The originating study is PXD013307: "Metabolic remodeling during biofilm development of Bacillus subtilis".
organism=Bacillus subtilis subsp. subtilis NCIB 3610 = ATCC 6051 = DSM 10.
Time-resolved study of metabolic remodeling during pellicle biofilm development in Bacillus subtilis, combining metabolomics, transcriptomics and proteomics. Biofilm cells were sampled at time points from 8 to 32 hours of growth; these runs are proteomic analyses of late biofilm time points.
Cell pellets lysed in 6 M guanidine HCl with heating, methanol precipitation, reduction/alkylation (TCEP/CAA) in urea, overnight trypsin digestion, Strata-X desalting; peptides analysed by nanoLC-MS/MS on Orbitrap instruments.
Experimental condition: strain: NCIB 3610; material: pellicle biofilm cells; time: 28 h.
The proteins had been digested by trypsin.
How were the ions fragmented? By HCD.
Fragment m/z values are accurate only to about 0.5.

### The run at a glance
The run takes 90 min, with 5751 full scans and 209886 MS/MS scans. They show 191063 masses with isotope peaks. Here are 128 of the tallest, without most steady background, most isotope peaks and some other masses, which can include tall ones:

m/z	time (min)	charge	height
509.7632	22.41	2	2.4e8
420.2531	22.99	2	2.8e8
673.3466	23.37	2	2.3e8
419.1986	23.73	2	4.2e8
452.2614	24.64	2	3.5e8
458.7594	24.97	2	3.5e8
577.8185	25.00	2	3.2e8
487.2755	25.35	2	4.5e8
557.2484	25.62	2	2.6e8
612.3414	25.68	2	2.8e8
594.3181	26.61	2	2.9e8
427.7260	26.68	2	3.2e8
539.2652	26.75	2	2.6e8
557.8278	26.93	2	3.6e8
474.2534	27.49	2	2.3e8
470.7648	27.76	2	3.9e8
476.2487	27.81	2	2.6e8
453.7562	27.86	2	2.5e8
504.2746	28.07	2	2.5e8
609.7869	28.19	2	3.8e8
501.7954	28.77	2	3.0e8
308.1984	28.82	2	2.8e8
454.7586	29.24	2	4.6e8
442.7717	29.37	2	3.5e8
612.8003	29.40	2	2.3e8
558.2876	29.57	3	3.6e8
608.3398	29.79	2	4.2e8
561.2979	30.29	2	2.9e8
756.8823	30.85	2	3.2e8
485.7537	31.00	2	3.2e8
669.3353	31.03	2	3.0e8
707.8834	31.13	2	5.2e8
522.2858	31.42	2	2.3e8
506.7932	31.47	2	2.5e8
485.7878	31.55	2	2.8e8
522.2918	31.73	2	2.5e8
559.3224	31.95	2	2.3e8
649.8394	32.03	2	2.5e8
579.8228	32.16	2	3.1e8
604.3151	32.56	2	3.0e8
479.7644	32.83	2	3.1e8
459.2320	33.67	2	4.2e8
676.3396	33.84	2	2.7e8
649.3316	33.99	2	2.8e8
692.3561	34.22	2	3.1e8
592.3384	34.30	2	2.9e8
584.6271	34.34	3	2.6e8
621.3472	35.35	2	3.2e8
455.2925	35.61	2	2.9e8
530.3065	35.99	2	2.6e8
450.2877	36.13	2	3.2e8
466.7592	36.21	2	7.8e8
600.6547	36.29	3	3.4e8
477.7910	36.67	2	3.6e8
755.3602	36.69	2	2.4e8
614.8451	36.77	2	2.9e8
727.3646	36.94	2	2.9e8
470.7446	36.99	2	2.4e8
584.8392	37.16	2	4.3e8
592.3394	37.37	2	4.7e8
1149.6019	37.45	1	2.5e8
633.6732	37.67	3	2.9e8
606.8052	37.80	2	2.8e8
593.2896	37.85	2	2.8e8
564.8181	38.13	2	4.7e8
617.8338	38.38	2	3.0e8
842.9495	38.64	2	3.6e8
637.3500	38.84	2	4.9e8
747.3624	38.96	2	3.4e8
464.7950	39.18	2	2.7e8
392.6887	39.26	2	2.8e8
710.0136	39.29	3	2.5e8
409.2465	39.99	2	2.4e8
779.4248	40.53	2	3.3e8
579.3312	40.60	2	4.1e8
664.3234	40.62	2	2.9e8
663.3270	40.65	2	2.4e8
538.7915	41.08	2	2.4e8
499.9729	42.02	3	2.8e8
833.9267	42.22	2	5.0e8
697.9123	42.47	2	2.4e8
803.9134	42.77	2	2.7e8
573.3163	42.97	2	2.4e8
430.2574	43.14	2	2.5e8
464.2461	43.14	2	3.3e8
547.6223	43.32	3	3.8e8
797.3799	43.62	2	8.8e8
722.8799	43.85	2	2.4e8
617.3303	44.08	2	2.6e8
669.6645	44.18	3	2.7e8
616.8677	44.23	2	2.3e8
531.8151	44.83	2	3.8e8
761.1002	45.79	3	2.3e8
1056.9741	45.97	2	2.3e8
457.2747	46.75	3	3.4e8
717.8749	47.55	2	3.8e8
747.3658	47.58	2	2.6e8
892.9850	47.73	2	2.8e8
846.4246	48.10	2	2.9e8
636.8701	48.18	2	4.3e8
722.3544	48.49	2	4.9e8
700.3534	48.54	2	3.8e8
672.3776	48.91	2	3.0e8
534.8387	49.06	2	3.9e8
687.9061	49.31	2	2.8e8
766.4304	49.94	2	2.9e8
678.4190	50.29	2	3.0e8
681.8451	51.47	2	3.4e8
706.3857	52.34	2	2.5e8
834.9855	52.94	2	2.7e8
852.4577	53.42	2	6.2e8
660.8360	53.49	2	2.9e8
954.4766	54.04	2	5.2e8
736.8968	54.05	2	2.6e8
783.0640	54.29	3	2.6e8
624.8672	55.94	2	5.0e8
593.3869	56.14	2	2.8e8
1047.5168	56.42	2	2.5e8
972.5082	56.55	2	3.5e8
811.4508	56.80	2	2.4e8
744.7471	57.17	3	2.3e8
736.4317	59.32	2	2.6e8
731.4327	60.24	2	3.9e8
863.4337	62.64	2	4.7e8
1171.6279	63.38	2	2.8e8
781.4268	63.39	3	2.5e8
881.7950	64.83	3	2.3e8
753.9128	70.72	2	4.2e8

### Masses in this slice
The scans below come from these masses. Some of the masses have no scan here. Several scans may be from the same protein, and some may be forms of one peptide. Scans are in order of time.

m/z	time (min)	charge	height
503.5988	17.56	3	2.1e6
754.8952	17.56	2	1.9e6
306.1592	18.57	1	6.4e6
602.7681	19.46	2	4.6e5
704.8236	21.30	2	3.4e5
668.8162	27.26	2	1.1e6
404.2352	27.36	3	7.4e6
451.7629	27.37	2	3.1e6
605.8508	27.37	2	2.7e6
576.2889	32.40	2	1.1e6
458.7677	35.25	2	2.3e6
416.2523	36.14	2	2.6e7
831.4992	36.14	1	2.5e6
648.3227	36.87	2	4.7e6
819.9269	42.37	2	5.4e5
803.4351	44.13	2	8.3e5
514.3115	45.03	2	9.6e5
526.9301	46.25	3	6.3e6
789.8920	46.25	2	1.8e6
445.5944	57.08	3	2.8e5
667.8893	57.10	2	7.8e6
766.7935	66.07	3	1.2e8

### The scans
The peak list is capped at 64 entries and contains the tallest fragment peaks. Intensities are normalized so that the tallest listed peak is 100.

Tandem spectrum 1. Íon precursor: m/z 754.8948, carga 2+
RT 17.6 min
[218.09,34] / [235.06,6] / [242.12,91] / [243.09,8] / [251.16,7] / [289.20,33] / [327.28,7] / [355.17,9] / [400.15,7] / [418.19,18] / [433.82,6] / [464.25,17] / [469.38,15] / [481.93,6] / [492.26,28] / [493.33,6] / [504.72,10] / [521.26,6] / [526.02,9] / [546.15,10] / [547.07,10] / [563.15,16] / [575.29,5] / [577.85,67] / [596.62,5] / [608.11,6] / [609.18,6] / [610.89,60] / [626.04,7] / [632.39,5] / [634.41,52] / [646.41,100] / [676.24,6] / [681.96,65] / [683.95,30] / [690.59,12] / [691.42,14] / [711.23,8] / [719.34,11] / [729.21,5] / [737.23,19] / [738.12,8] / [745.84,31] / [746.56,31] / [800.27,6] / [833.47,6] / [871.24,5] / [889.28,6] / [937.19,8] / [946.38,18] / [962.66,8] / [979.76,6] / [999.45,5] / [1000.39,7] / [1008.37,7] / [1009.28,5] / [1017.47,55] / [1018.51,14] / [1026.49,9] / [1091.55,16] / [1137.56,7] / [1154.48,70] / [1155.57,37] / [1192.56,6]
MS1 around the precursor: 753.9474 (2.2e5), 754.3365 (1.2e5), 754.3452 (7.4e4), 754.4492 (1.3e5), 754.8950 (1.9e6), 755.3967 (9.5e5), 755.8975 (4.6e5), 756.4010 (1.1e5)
Fragment annotation: 218.09 -> y2, 289.20 -> y3, 418.19 -> y4, 547.07 -> y5, 676.24 -> y6, 946.38 -> y8, 1017.47 -> y9, 1154.48 -> y10, 577.85 -> y10++, 634.41 -> y11++, 683.95 -> y12++, 719.34 -> y13++, 242.12 -> b3, 355.17 -> b4, 492.26 -> b5, 563.15 -> b6, 833.47 -> b8, 1091.55 -> b10, 610.89 -> b11++, 646.41 -> b12++, 681.96 -> b13++, 400.15 -> y4-H2O, 999.45 -> y9-H2O, 1000.39 -> y9-NH3, 1137.56 -> y10-NH3, 327.28 -> a4, 464.25 -> a5, 1192.56 -> a11, 745.84 -> precursor-H2O++, 493.33 -> b5 isotope, 1018.51 -> y9 isotope, 1155.57 -> y10 isotope
Call: AAVIHANREEEAAK (secure, 99%)

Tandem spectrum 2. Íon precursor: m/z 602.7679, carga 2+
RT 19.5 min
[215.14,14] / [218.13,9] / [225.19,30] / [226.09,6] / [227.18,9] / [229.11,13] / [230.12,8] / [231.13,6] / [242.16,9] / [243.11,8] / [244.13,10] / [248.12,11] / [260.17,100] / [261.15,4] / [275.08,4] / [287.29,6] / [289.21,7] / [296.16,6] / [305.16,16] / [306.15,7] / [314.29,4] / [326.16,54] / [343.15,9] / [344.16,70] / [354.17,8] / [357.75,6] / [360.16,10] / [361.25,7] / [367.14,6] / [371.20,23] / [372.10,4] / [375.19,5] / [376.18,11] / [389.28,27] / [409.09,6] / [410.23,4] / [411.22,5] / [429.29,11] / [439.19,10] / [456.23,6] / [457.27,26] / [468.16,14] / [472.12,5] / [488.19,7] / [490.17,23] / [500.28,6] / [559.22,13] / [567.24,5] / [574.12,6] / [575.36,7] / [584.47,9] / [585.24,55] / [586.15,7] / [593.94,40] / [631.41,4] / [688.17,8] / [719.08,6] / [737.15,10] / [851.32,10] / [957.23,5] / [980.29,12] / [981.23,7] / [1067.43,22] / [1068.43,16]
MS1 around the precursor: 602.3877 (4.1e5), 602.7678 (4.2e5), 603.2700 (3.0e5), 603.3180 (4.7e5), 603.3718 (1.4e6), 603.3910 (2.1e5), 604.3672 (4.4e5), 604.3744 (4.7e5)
Fragment annotation: 248.12 -> y2, 305.16 -> y3, 468.16 -> y4, 631.41 -> y5, 688.17 -> y6, 851.32 -> y7, 980.29 -> y8, 1067.43 -> y9, 225.19 -> b2, 354.17 -> b3, 574.12 -> b5, 737.15 -> b6, 957.23 -> b8, 287.29 -> y3-H2O, 326.16 -> a3, 593.94 -> precursor-H2O++, 981.23 -> y8 isotope, 1068.43 -> y9 isotope
Call: HSEYGYYGTK (secure, 99%)

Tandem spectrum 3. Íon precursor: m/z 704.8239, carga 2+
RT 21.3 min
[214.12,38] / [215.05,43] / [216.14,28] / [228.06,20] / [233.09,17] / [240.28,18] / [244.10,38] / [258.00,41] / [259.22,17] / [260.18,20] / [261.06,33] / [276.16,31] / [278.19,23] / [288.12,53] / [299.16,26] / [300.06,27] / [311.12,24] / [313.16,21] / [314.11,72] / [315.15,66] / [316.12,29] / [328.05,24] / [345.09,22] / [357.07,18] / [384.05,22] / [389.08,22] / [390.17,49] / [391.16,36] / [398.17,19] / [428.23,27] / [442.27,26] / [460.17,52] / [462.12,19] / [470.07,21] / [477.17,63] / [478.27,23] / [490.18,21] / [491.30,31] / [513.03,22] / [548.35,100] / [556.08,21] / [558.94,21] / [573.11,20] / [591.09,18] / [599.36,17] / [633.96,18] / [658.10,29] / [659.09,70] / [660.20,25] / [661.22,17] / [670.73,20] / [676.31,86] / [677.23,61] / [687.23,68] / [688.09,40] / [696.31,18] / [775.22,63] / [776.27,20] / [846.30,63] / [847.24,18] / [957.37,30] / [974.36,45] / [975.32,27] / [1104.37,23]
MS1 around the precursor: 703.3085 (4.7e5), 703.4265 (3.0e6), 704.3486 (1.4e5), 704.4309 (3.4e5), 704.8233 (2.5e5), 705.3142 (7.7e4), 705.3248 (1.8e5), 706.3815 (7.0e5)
Fragment annotation: 276.16 -> y2, 390.17 -> y3, 477.17 -> y4, 548.35 -> y5, 676.31 -> y6, 775.22 -> y7, 846.30 -> y8, 974.36 -> y9, 957.37 -> y9-NH3, 288.12 -> b3-H2O, 278.19 -> a3, 478.27 -> y4 isotope, 776.27 -> y7 isotope, 847.24 -> y8 isotope, 975.32 -> y9 isotope
Call: SSMEQAVQASNEK (secure, 99%)

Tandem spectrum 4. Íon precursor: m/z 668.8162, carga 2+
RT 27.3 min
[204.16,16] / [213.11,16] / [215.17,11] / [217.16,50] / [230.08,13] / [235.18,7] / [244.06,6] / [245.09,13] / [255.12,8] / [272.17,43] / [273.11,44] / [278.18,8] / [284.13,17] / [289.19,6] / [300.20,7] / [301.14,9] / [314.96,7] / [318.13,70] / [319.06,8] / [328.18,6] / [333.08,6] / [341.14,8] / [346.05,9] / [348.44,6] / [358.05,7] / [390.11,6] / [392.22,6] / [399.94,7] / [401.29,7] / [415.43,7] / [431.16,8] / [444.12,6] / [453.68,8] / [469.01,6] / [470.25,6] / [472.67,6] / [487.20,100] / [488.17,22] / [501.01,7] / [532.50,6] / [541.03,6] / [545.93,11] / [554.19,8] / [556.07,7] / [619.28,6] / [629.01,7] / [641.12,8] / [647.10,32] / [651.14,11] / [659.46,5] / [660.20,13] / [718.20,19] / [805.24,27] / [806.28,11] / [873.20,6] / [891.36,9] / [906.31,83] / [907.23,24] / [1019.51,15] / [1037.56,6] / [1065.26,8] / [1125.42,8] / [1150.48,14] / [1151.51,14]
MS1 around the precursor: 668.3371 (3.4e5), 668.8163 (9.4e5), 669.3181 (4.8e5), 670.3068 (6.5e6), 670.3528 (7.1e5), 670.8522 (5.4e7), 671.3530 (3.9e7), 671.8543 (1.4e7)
Fragment annotation: 204.16 -> y2, 333.08 -> y3, 390.11 -> y4, 487.20 -> y5, 647.10 -> y6, 718.20 -> y7, 805.24 -> y8, 906.31 -> y9, 453.68 -> y9++, 1019.51 -> y10, 1150.48 -> y11, 318.13 -> b3, 431.16 -> b4, 619.28 -> b6, 300.20 -> b3-H2O, 488.17 -> y5 isotope, 806.28 -> y8 isotope, 907.23 -> y9 isotope
Call: SVMITSAC(+57.02)PGEGK (secure, 99%)

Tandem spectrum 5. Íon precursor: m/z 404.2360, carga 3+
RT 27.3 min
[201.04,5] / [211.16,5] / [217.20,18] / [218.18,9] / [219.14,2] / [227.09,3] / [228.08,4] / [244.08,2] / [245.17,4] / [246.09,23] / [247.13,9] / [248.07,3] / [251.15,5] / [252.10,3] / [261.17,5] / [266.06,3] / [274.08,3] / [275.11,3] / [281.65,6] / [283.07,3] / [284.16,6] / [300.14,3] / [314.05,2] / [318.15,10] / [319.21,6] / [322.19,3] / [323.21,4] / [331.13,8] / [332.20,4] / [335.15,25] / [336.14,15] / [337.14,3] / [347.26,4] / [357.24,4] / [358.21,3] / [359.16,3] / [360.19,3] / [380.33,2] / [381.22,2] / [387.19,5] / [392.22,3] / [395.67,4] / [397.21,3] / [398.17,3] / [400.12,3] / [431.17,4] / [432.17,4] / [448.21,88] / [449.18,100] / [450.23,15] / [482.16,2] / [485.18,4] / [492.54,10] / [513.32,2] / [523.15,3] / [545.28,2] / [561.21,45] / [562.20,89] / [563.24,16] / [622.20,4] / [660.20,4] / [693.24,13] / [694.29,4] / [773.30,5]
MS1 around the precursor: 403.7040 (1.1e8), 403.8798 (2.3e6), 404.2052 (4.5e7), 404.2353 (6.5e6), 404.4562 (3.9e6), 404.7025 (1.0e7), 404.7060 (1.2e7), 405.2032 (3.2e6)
Fragment annotation: 261.17 -> y2, 523.15 -> y4, 773.30 -> y6, 492.54 -> y8++, 228.08 -> b2
Call: VKPILHFDNK (uncertain, 60%) / something else (uncertain, 40%)

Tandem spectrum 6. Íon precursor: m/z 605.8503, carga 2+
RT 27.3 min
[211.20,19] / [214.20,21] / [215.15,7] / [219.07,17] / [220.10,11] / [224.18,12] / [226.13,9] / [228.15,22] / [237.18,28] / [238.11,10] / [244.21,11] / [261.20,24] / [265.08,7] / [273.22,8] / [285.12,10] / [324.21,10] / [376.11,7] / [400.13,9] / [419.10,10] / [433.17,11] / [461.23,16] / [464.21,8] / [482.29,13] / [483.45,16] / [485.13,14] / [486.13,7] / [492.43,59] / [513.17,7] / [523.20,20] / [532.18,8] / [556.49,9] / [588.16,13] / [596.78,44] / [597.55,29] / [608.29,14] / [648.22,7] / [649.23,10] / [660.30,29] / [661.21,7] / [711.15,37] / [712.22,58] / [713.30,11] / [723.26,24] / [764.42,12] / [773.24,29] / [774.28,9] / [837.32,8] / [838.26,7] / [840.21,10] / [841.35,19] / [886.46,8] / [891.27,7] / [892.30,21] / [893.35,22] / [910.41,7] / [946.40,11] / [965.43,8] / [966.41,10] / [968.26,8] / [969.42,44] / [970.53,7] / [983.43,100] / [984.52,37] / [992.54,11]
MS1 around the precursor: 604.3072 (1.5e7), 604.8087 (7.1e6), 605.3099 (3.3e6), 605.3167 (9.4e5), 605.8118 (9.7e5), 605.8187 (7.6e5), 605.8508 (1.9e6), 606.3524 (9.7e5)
Fragment annotation: 261.20 -> y2, 376.11 -> y3, 523.20 -> y4, 660.30 -> y5, 773.24 -> y6, 886.46 -> y7, 983.43 -> y8, 492.43 -> y8++, 556.49 -> y9++, 228.15 -> b2, 211.20 -> b2-NH3, 596.78 -> precursor-H2O++, 661.21 -> y5 isotope, 774.28 -> y6 isotope, 984.52 -> y8 isotope
Call: VKPILHFDNK (secure, 99%)

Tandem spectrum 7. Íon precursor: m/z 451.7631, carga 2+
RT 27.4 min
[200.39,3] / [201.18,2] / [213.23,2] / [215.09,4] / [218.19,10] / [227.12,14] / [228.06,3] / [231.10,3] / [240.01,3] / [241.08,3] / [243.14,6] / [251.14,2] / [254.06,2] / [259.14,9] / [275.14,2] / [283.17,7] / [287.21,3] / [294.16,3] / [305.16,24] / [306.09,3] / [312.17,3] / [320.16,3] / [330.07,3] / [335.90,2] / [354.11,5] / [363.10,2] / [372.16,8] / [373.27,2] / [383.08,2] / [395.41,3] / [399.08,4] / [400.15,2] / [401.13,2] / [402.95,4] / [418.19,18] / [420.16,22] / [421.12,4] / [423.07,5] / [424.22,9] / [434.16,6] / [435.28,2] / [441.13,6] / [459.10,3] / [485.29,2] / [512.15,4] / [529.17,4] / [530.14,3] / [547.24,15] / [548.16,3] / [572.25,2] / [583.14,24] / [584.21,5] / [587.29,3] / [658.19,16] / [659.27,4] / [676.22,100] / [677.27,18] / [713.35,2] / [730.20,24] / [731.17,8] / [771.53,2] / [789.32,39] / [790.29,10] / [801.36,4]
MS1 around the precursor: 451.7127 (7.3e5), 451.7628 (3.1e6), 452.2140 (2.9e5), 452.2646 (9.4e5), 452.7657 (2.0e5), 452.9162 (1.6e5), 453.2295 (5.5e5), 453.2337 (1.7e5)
Fragment annotation: 218.19 -> y2, 305.16 -> y3, 418.19 -> y4, 547.24 -> y5, 676.22 -> y6, 789.32 -> y7, 227.12 -> b2, 485.29 -> b4, 401.13 -> y4-NH3, 658.19 -> y6-H2O, 548.16 -> y5 isotope, 677.27 -> y6 isotope, 790.29 -> y7 isotope
Call: IIEELSAK (secure, 99%)

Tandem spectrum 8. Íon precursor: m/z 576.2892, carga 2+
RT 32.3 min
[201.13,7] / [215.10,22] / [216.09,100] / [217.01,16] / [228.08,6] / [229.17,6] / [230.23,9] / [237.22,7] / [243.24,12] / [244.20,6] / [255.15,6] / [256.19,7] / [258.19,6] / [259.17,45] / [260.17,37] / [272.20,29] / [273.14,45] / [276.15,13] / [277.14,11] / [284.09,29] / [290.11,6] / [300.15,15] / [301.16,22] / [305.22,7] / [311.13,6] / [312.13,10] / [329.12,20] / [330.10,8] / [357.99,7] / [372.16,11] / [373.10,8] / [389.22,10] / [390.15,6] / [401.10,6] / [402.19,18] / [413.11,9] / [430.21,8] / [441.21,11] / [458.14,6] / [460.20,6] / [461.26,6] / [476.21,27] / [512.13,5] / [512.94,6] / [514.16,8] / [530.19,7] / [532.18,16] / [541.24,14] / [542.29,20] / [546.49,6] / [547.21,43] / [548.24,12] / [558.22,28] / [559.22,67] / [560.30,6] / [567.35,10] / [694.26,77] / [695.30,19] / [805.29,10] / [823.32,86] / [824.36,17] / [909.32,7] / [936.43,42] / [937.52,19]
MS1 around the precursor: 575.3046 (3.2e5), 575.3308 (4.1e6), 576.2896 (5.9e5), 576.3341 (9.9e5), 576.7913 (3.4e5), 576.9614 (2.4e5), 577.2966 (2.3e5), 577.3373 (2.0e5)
Fragment annotation: 290.11 -> y2, 389.22 -> y3, 476.21 -> y4, 547.21 -> y5, 694.26 -> y6, 823.32 -> y7, 936.43 -> y8, 216.09 -> b2, 329.12 -> b3, 372.16 -> y3-NH3, 530.19 -> y5-NH3, 805.29 -> y7-H2O, 311.13 -> b3-H2O, 312.13 -> b3-NH3, 441.21 -> b4-NH3, 301.16 -> a3, 430.21 -> a4, 567.35 -> precursor-H2O++, 548.24 -> y5 isotope, 695.30 -> y6 isotope, 824.36 -> y7 isotope, 937.52 -> y8 isotope
Call: TNIEFASVDR (secure, 99%)

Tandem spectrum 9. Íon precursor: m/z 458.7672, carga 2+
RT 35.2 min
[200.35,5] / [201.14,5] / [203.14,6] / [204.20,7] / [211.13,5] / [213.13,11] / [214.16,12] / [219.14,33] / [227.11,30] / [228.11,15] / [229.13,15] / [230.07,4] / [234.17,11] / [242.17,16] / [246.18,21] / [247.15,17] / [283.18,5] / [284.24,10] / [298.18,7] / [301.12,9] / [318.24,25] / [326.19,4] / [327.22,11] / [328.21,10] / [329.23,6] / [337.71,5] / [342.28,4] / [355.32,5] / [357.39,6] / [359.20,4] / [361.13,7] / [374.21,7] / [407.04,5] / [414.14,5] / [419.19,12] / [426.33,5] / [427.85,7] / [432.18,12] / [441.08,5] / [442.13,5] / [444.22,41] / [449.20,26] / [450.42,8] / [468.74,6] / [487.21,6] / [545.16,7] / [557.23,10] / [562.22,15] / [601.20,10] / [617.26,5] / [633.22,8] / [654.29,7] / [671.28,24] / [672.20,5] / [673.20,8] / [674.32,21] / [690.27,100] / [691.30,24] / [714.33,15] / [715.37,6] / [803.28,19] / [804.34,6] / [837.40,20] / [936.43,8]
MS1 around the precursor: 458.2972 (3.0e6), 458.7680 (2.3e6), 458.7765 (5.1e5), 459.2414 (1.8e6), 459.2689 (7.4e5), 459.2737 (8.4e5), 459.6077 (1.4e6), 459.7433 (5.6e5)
Fragment annotation: 204.20 -> y2, 318.24 -> y3, 449.20 -> y4, 562.22 -> y5, 633.22 -> y6, 690.27 -> y7, 803.28 -> y8, 227.11 -> b2, 284.24 -> b3, 355.32 -> b4, 301.12 -> y3-NH3, 545.16 -> y5-NH3, 327.22 -> a4, 691.30 -> y7 isotope, 804.34 -> y8 isotope
Call: LLGAIMNGK (secure, 99%)

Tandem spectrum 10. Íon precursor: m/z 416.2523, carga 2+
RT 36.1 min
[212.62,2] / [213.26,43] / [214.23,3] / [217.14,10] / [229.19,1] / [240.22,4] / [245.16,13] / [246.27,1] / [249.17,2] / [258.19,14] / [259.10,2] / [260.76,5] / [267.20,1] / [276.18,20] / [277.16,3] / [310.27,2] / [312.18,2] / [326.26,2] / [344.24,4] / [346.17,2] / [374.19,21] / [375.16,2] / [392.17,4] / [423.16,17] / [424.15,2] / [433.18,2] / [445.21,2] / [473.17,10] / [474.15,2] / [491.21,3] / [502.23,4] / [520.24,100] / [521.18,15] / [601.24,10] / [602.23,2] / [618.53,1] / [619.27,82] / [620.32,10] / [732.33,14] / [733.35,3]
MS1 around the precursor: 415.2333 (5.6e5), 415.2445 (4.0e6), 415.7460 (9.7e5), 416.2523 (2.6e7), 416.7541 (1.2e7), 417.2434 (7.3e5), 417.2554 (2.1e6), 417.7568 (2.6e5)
Fragment annotation: 276.18 -> y2, 423.16 -> y3, 520.24 -> y4, 260.76 -> y4++, 619.27 -> y5, 732.33 -> y6, 213.26 -> b2, 312.18 -> b3, 258.19 -> y2-H2O, 502.23 -> y4-H2O, 601.24 -> y5-H2O, 392.17 -> b4-NH3, 424.15 -> y3 isotope, 521.18 -> y4 isotope, 620.32 -> y5 isotope, 733.35 -> y6 isotope
Call: VIVPFEK (secure, 99%)

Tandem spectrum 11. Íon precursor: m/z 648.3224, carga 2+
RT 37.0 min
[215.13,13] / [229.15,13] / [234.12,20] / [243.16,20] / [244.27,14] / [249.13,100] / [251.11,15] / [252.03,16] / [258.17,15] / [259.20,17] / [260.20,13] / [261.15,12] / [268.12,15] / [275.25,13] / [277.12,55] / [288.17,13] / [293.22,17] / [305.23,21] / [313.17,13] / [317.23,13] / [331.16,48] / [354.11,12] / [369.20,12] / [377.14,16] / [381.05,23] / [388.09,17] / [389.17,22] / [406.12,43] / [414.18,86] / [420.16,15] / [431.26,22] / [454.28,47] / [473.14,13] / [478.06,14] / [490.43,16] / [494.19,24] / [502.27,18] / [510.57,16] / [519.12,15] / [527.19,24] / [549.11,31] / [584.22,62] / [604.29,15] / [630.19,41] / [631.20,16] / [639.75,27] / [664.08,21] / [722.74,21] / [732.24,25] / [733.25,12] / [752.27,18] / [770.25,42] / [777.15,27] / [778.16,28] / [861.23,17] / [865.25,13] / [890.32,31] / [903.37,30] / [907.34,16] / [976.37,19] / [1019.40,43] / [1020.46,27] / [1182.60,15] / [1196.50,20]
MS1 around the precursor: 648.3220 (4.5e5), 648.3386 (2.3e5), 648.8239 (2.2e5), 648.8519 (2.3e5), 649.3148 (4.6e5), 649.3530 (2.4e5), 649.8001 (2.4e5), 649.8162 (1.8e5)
Fragment annotation: 234.12 -> y2, 420.16 -> y4, 549.11 -> y5, 275.25 -> y5++, 664.08 -> y6, 777.15 -> y7, 389.17 -> y7++, 890.32 -> y8, 1019.40 -> y9, 277.12 -> b2, 406.12 -> b3, 519.12 -> b4, 388.09 -> b3-H2O, 249.13 -> a2, 604.29 -> a5, 1020.46 -> y9 isotope
Call: IYELLDEDASK (secure, 99%)

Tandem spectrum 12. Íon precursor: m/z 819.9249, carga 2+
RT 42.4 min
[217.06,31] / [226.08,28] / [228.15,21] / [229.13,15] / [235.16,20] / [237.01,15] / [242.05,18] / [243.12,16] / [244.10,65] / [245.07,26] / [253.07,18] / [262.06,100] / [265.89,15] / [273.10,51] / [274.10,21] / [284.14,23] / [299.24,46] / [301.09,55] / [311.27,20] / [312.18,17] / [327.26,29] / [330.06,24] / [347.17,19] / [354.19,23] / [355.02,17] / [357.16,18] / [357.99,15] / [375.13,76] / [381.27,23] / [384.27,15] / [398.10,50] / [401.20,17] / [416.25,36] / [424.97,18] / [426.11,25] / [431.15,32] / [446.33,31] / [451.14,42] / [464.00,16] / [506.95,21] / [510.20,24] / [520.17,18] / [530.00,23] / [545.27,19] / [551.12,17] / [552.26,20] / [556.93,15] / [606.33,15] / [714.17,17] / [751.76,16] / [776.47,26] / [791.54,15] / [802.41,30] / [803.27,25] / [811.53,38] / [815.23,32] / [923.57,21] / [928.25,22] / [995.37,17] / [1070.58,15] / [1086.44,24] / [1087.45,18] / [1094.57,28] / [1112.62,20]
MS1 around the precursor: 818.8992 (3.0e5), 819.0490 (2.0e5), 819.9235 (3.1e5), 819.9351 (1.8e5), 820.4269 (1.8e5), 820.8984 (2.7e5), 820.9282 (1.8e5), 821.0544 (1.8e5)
Fragment annotation: 244.10 -> y2, 520.17 -> y4, 995.37 -> y9, 1094.57 -> y10, 262.06 -> b2, 375.13 -> b3, 446.33 -> b4, 545.27 -> b5, 226.08 -> y2-H2O, 347.17 -> a3, 357.16 -> b3-H2O or y3
Call: M(+15.99)NIAVVTDSTAYIPK (secure, 99%)

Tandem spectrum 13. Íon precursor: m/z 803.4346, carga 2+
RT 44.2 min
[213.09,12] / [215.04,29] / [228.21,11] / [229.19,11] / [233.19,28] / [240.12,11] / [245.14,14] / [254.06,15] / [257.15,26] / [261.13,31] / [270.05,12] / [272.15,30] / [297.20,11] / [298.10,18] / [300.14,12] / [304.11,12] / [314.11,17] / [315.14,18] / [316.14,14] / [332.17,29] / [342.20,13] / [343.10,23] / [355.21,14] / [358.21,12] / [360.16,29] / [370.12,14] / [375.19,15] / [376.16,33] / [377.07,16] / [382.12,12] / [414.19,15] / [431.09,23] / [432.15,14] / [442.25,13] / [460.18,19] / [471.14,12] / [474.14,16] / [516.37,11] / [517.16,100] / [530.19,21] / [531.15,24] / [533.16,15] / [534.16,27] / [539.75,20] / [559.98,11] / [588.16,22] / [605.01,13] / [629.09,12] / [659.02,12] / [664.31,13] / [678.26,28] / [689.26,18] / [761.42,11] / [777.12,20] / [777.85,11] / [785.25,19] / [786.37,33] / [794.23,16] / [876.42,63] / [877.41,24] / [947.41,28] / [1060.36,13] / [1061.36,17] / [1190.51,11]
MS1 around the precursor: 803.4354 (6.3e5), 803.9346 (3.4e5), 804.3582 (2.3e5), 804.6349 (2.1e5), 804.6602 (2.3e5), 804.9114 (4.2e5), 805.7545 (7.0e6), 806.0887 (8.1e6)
Fragment annotation: 332.17 -> y3, 460.18 -> y4, 531.15 -> y5, 678.26 -> y6, 876.42 -> y8, 947.41 -> y9, 474.14 -> y9++, 659.02 -> y13++, 432.15 -> b5, 314.11 -> y3-H2O, 442.25 -> y4-H2O, 343.10 -> b4-H2O, 414.19 -> b5-H2O, 794.23 -> precursor-H2O++, 877.41 -> y8 isotope
Call: STTAANLAVVFAQQGK (secure, 99%)

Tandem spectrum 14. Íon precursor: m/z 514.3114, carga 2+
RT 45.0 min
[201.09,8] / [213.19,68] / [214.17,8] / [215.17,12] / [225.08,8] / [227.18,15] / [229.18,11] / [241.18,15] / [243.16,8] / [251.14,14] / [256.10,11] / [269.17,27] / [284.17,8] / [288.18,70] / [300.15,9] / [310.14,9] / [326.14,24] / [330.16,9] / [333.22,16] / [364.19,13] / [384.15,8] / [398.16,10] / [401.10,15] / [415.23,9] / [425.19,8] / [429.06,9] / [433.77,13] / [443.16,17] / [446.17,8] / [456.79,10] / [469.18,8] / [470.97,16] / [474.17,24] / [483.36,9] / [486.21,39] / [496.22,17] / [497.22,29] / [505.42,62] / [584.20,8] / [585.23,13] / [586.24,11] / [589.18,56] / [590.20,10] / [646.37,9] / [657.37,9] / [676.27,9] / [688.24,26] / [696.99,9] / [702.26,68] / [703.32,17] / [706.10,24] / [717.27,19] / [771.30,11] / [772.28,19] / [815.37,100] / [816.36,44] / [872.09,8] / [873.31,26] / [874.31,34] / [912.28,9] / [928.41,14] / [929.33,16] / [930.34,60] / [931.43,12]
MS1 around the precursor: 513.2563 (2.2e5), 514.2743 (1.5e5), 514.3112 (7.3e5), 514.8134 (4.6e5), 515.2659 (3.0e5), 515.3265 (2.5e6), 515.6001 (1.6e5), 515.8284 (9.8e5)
Fragment annotation: 288.18 -> y2, 474.17 -> y4, 589.18 -> y5, 702.26 -> y6, 815.37 -> y7, 928.41 -> y8, 213.19 -> b2, 326.14 -> b3, 505.42 -> precursor-H2O++, 590.20 -> y5 isotope, 703.32 -> y6 isotope, 816.36 -> y7 isotope
Call: VLLIDADLR (secure, 99%)

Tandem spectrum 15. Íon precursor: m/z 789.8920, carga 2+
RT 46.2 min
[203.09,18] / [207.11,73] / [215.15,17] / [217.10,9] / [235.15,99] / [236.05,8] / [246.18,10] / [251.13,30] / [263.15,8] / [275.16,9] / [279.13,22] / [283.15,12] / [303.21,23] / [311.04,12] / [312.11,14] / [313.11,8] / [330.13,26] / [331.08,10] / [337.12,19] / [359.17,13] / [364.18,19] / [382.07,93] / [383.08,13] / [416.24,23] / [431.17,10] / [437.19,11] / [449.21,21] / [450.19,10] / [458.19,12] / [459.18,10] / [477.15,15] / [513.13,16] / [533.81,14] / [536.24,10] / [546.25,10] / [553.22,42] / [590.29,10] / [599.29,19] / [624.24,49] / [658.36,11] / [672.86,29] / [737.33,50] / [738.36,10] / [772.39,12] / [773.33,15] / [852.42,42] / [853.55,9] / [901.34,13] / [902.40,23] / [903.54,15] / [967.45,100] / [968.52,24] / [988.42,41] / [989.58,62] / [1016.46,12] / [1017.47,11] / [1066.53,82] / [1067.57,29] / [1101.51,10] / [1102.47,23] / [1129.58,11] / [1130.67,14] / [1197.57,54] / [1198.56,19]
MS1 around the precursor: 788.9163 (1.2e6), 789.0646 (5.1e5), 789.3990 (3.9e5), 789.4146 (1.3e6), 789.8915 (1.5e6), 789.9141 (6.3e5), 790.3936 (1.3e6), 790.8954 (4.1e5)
Fragment annotation: 303.21 -> y2, 416.24 -> y3, 553.22 -> y4, 624.24 -> y5, 737.33 -> y6, 852.42 -> y7, 967.45 -> y8, 1066.53 -> y9, 533.81 -> y9++, 1197.57 -> y10, 599.29 -> y10++, 672.86 -> y11++, 235.15 -> b2, 382.07 -> b3, 513.13 -> b4, 536.24 -> y4-NH3, 217.10 -> b2-H2O, 364.18 -> b3-H2O, 207.11 -> a2, 383.08 -> b3 isotope, 738.36 -> y6 isotope, 853.55 -> y7 isotope, 968.52 -> y8 isotope, 1067.57 -> y9 isotope, 1198.56 -> y10 isotope
Call: AYFMVDDLAHLQR (secure, 99%)

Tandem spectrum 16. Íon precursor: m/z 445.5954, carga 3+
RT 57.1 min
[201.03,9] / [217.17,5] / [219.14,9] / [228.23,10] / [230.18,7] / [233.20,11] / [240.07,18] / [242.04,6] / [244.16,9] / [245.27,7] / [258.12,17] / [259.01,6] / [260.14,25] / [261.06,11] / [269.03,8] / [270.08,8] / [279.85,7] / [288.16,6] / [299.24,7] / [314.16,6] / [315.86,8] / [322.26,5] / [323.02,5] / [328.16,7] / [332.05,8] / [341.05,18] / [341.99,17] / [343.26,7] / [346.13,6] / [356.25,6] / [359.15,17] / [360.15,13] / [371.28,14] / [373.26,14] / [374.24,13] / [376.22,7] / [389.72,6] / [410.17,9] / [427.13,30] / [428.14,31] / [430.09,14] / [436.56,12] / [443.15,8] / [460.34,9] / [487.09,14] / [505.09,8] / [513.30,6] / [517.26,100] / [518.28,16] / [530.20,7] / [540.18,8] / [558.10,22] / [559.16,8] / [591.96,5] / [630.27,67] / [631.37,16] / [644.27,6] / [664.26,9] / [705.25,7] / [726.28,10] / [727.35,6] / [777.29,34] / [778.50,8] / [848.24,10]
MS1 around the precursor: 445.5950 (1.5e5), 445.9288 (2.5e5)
Fragment annotation: 260.14 -> y2, 373.26 -> y3, 460.34 -> y4, 517.26 -> y5, 630.27 -> y6, 315.86 -> y6++, 777.29 -> y7, 848.24 -> y8, 201.03 -> b2, 288.16 -> b3, 359.15 -> b4, 487.09 -> b5, 558.10 -> b6, 705.25 -> b7, 242.04 -> y2-H2O, 356.25 -> y3-NH3, 443.15 -> y4-NH3, 341.05 -> b4-H2O, 540.18 -> b6-H2O, 518.28 -> y5 isotope, 559.16 -> b6 isotope, 631.37 -> y6 isotope
Call: LSSAQAFIGSLLK (secure, 99%)

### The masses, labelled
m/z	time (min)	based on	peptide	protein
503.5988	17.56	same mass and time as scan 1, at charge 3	AAVIHANREEEAAK	degV
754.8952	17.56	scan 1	AAVIHANREEEAAK	degV
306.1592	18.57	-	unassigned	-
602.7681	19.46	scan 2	HSEYGYYGTK	ywqD
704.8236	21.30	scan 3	SSMEQAVQASNEK	ywqD
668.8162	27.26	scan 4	SVMITSAC(+57.02)PGEGK	ywqD
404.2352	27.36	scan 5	VKPILHFDNK (uncertain)	degV, if the peptide is right
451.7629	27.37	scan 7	IIEELSAK	degV
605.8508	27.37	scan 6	VKPILHFDNK	degV
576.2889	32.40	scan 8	TNIEFASVDR	ywqD
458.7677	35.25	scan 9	LLGAIMNGK	ywqD
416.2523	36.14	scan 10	VIVPFEK	degV
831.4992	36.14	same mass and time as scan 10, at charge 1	VIVPFEK	degV
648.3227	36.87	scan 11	IYELLDEDASK	degV
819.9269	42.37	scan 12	M(+15.99)NIAVVTDSTAYIPK	degV
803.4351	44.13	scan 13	STTAANLAVVFAQQGK	ywqD
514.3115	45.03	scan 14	VLLIDADLR	ywqD
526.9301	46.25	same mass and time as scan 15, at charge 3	AYFMVDDLAHLQR	degV
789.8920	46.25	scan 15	AYFMVDDLAHLQR	degV
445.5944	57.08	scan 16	LSSAQAFIGSLLK	degV
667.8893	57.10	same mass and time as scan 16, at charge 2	LSSAQAFIGSLLK	degV
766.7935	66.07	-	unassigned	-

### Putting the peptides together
- Scans 1, 6, 7, 10, 11, 12, 15 and 16: 8 peptides of Protein DegV (degV, P32436). These scans cover residues 1-15, 157-169, 173-202, 213-223 and 229-250 of its 281 residues. Scan 5 may belong here too.
- Scans 2, 3, 4, 8, 9, 13 and 14: 7 peptides of Tyrosine-protein kinase YwqD (ywqD, P96716). These scans cover residues 34-43, 47-75, 77-85, 109-121, 209-217 and 222-231 of its 237 residues.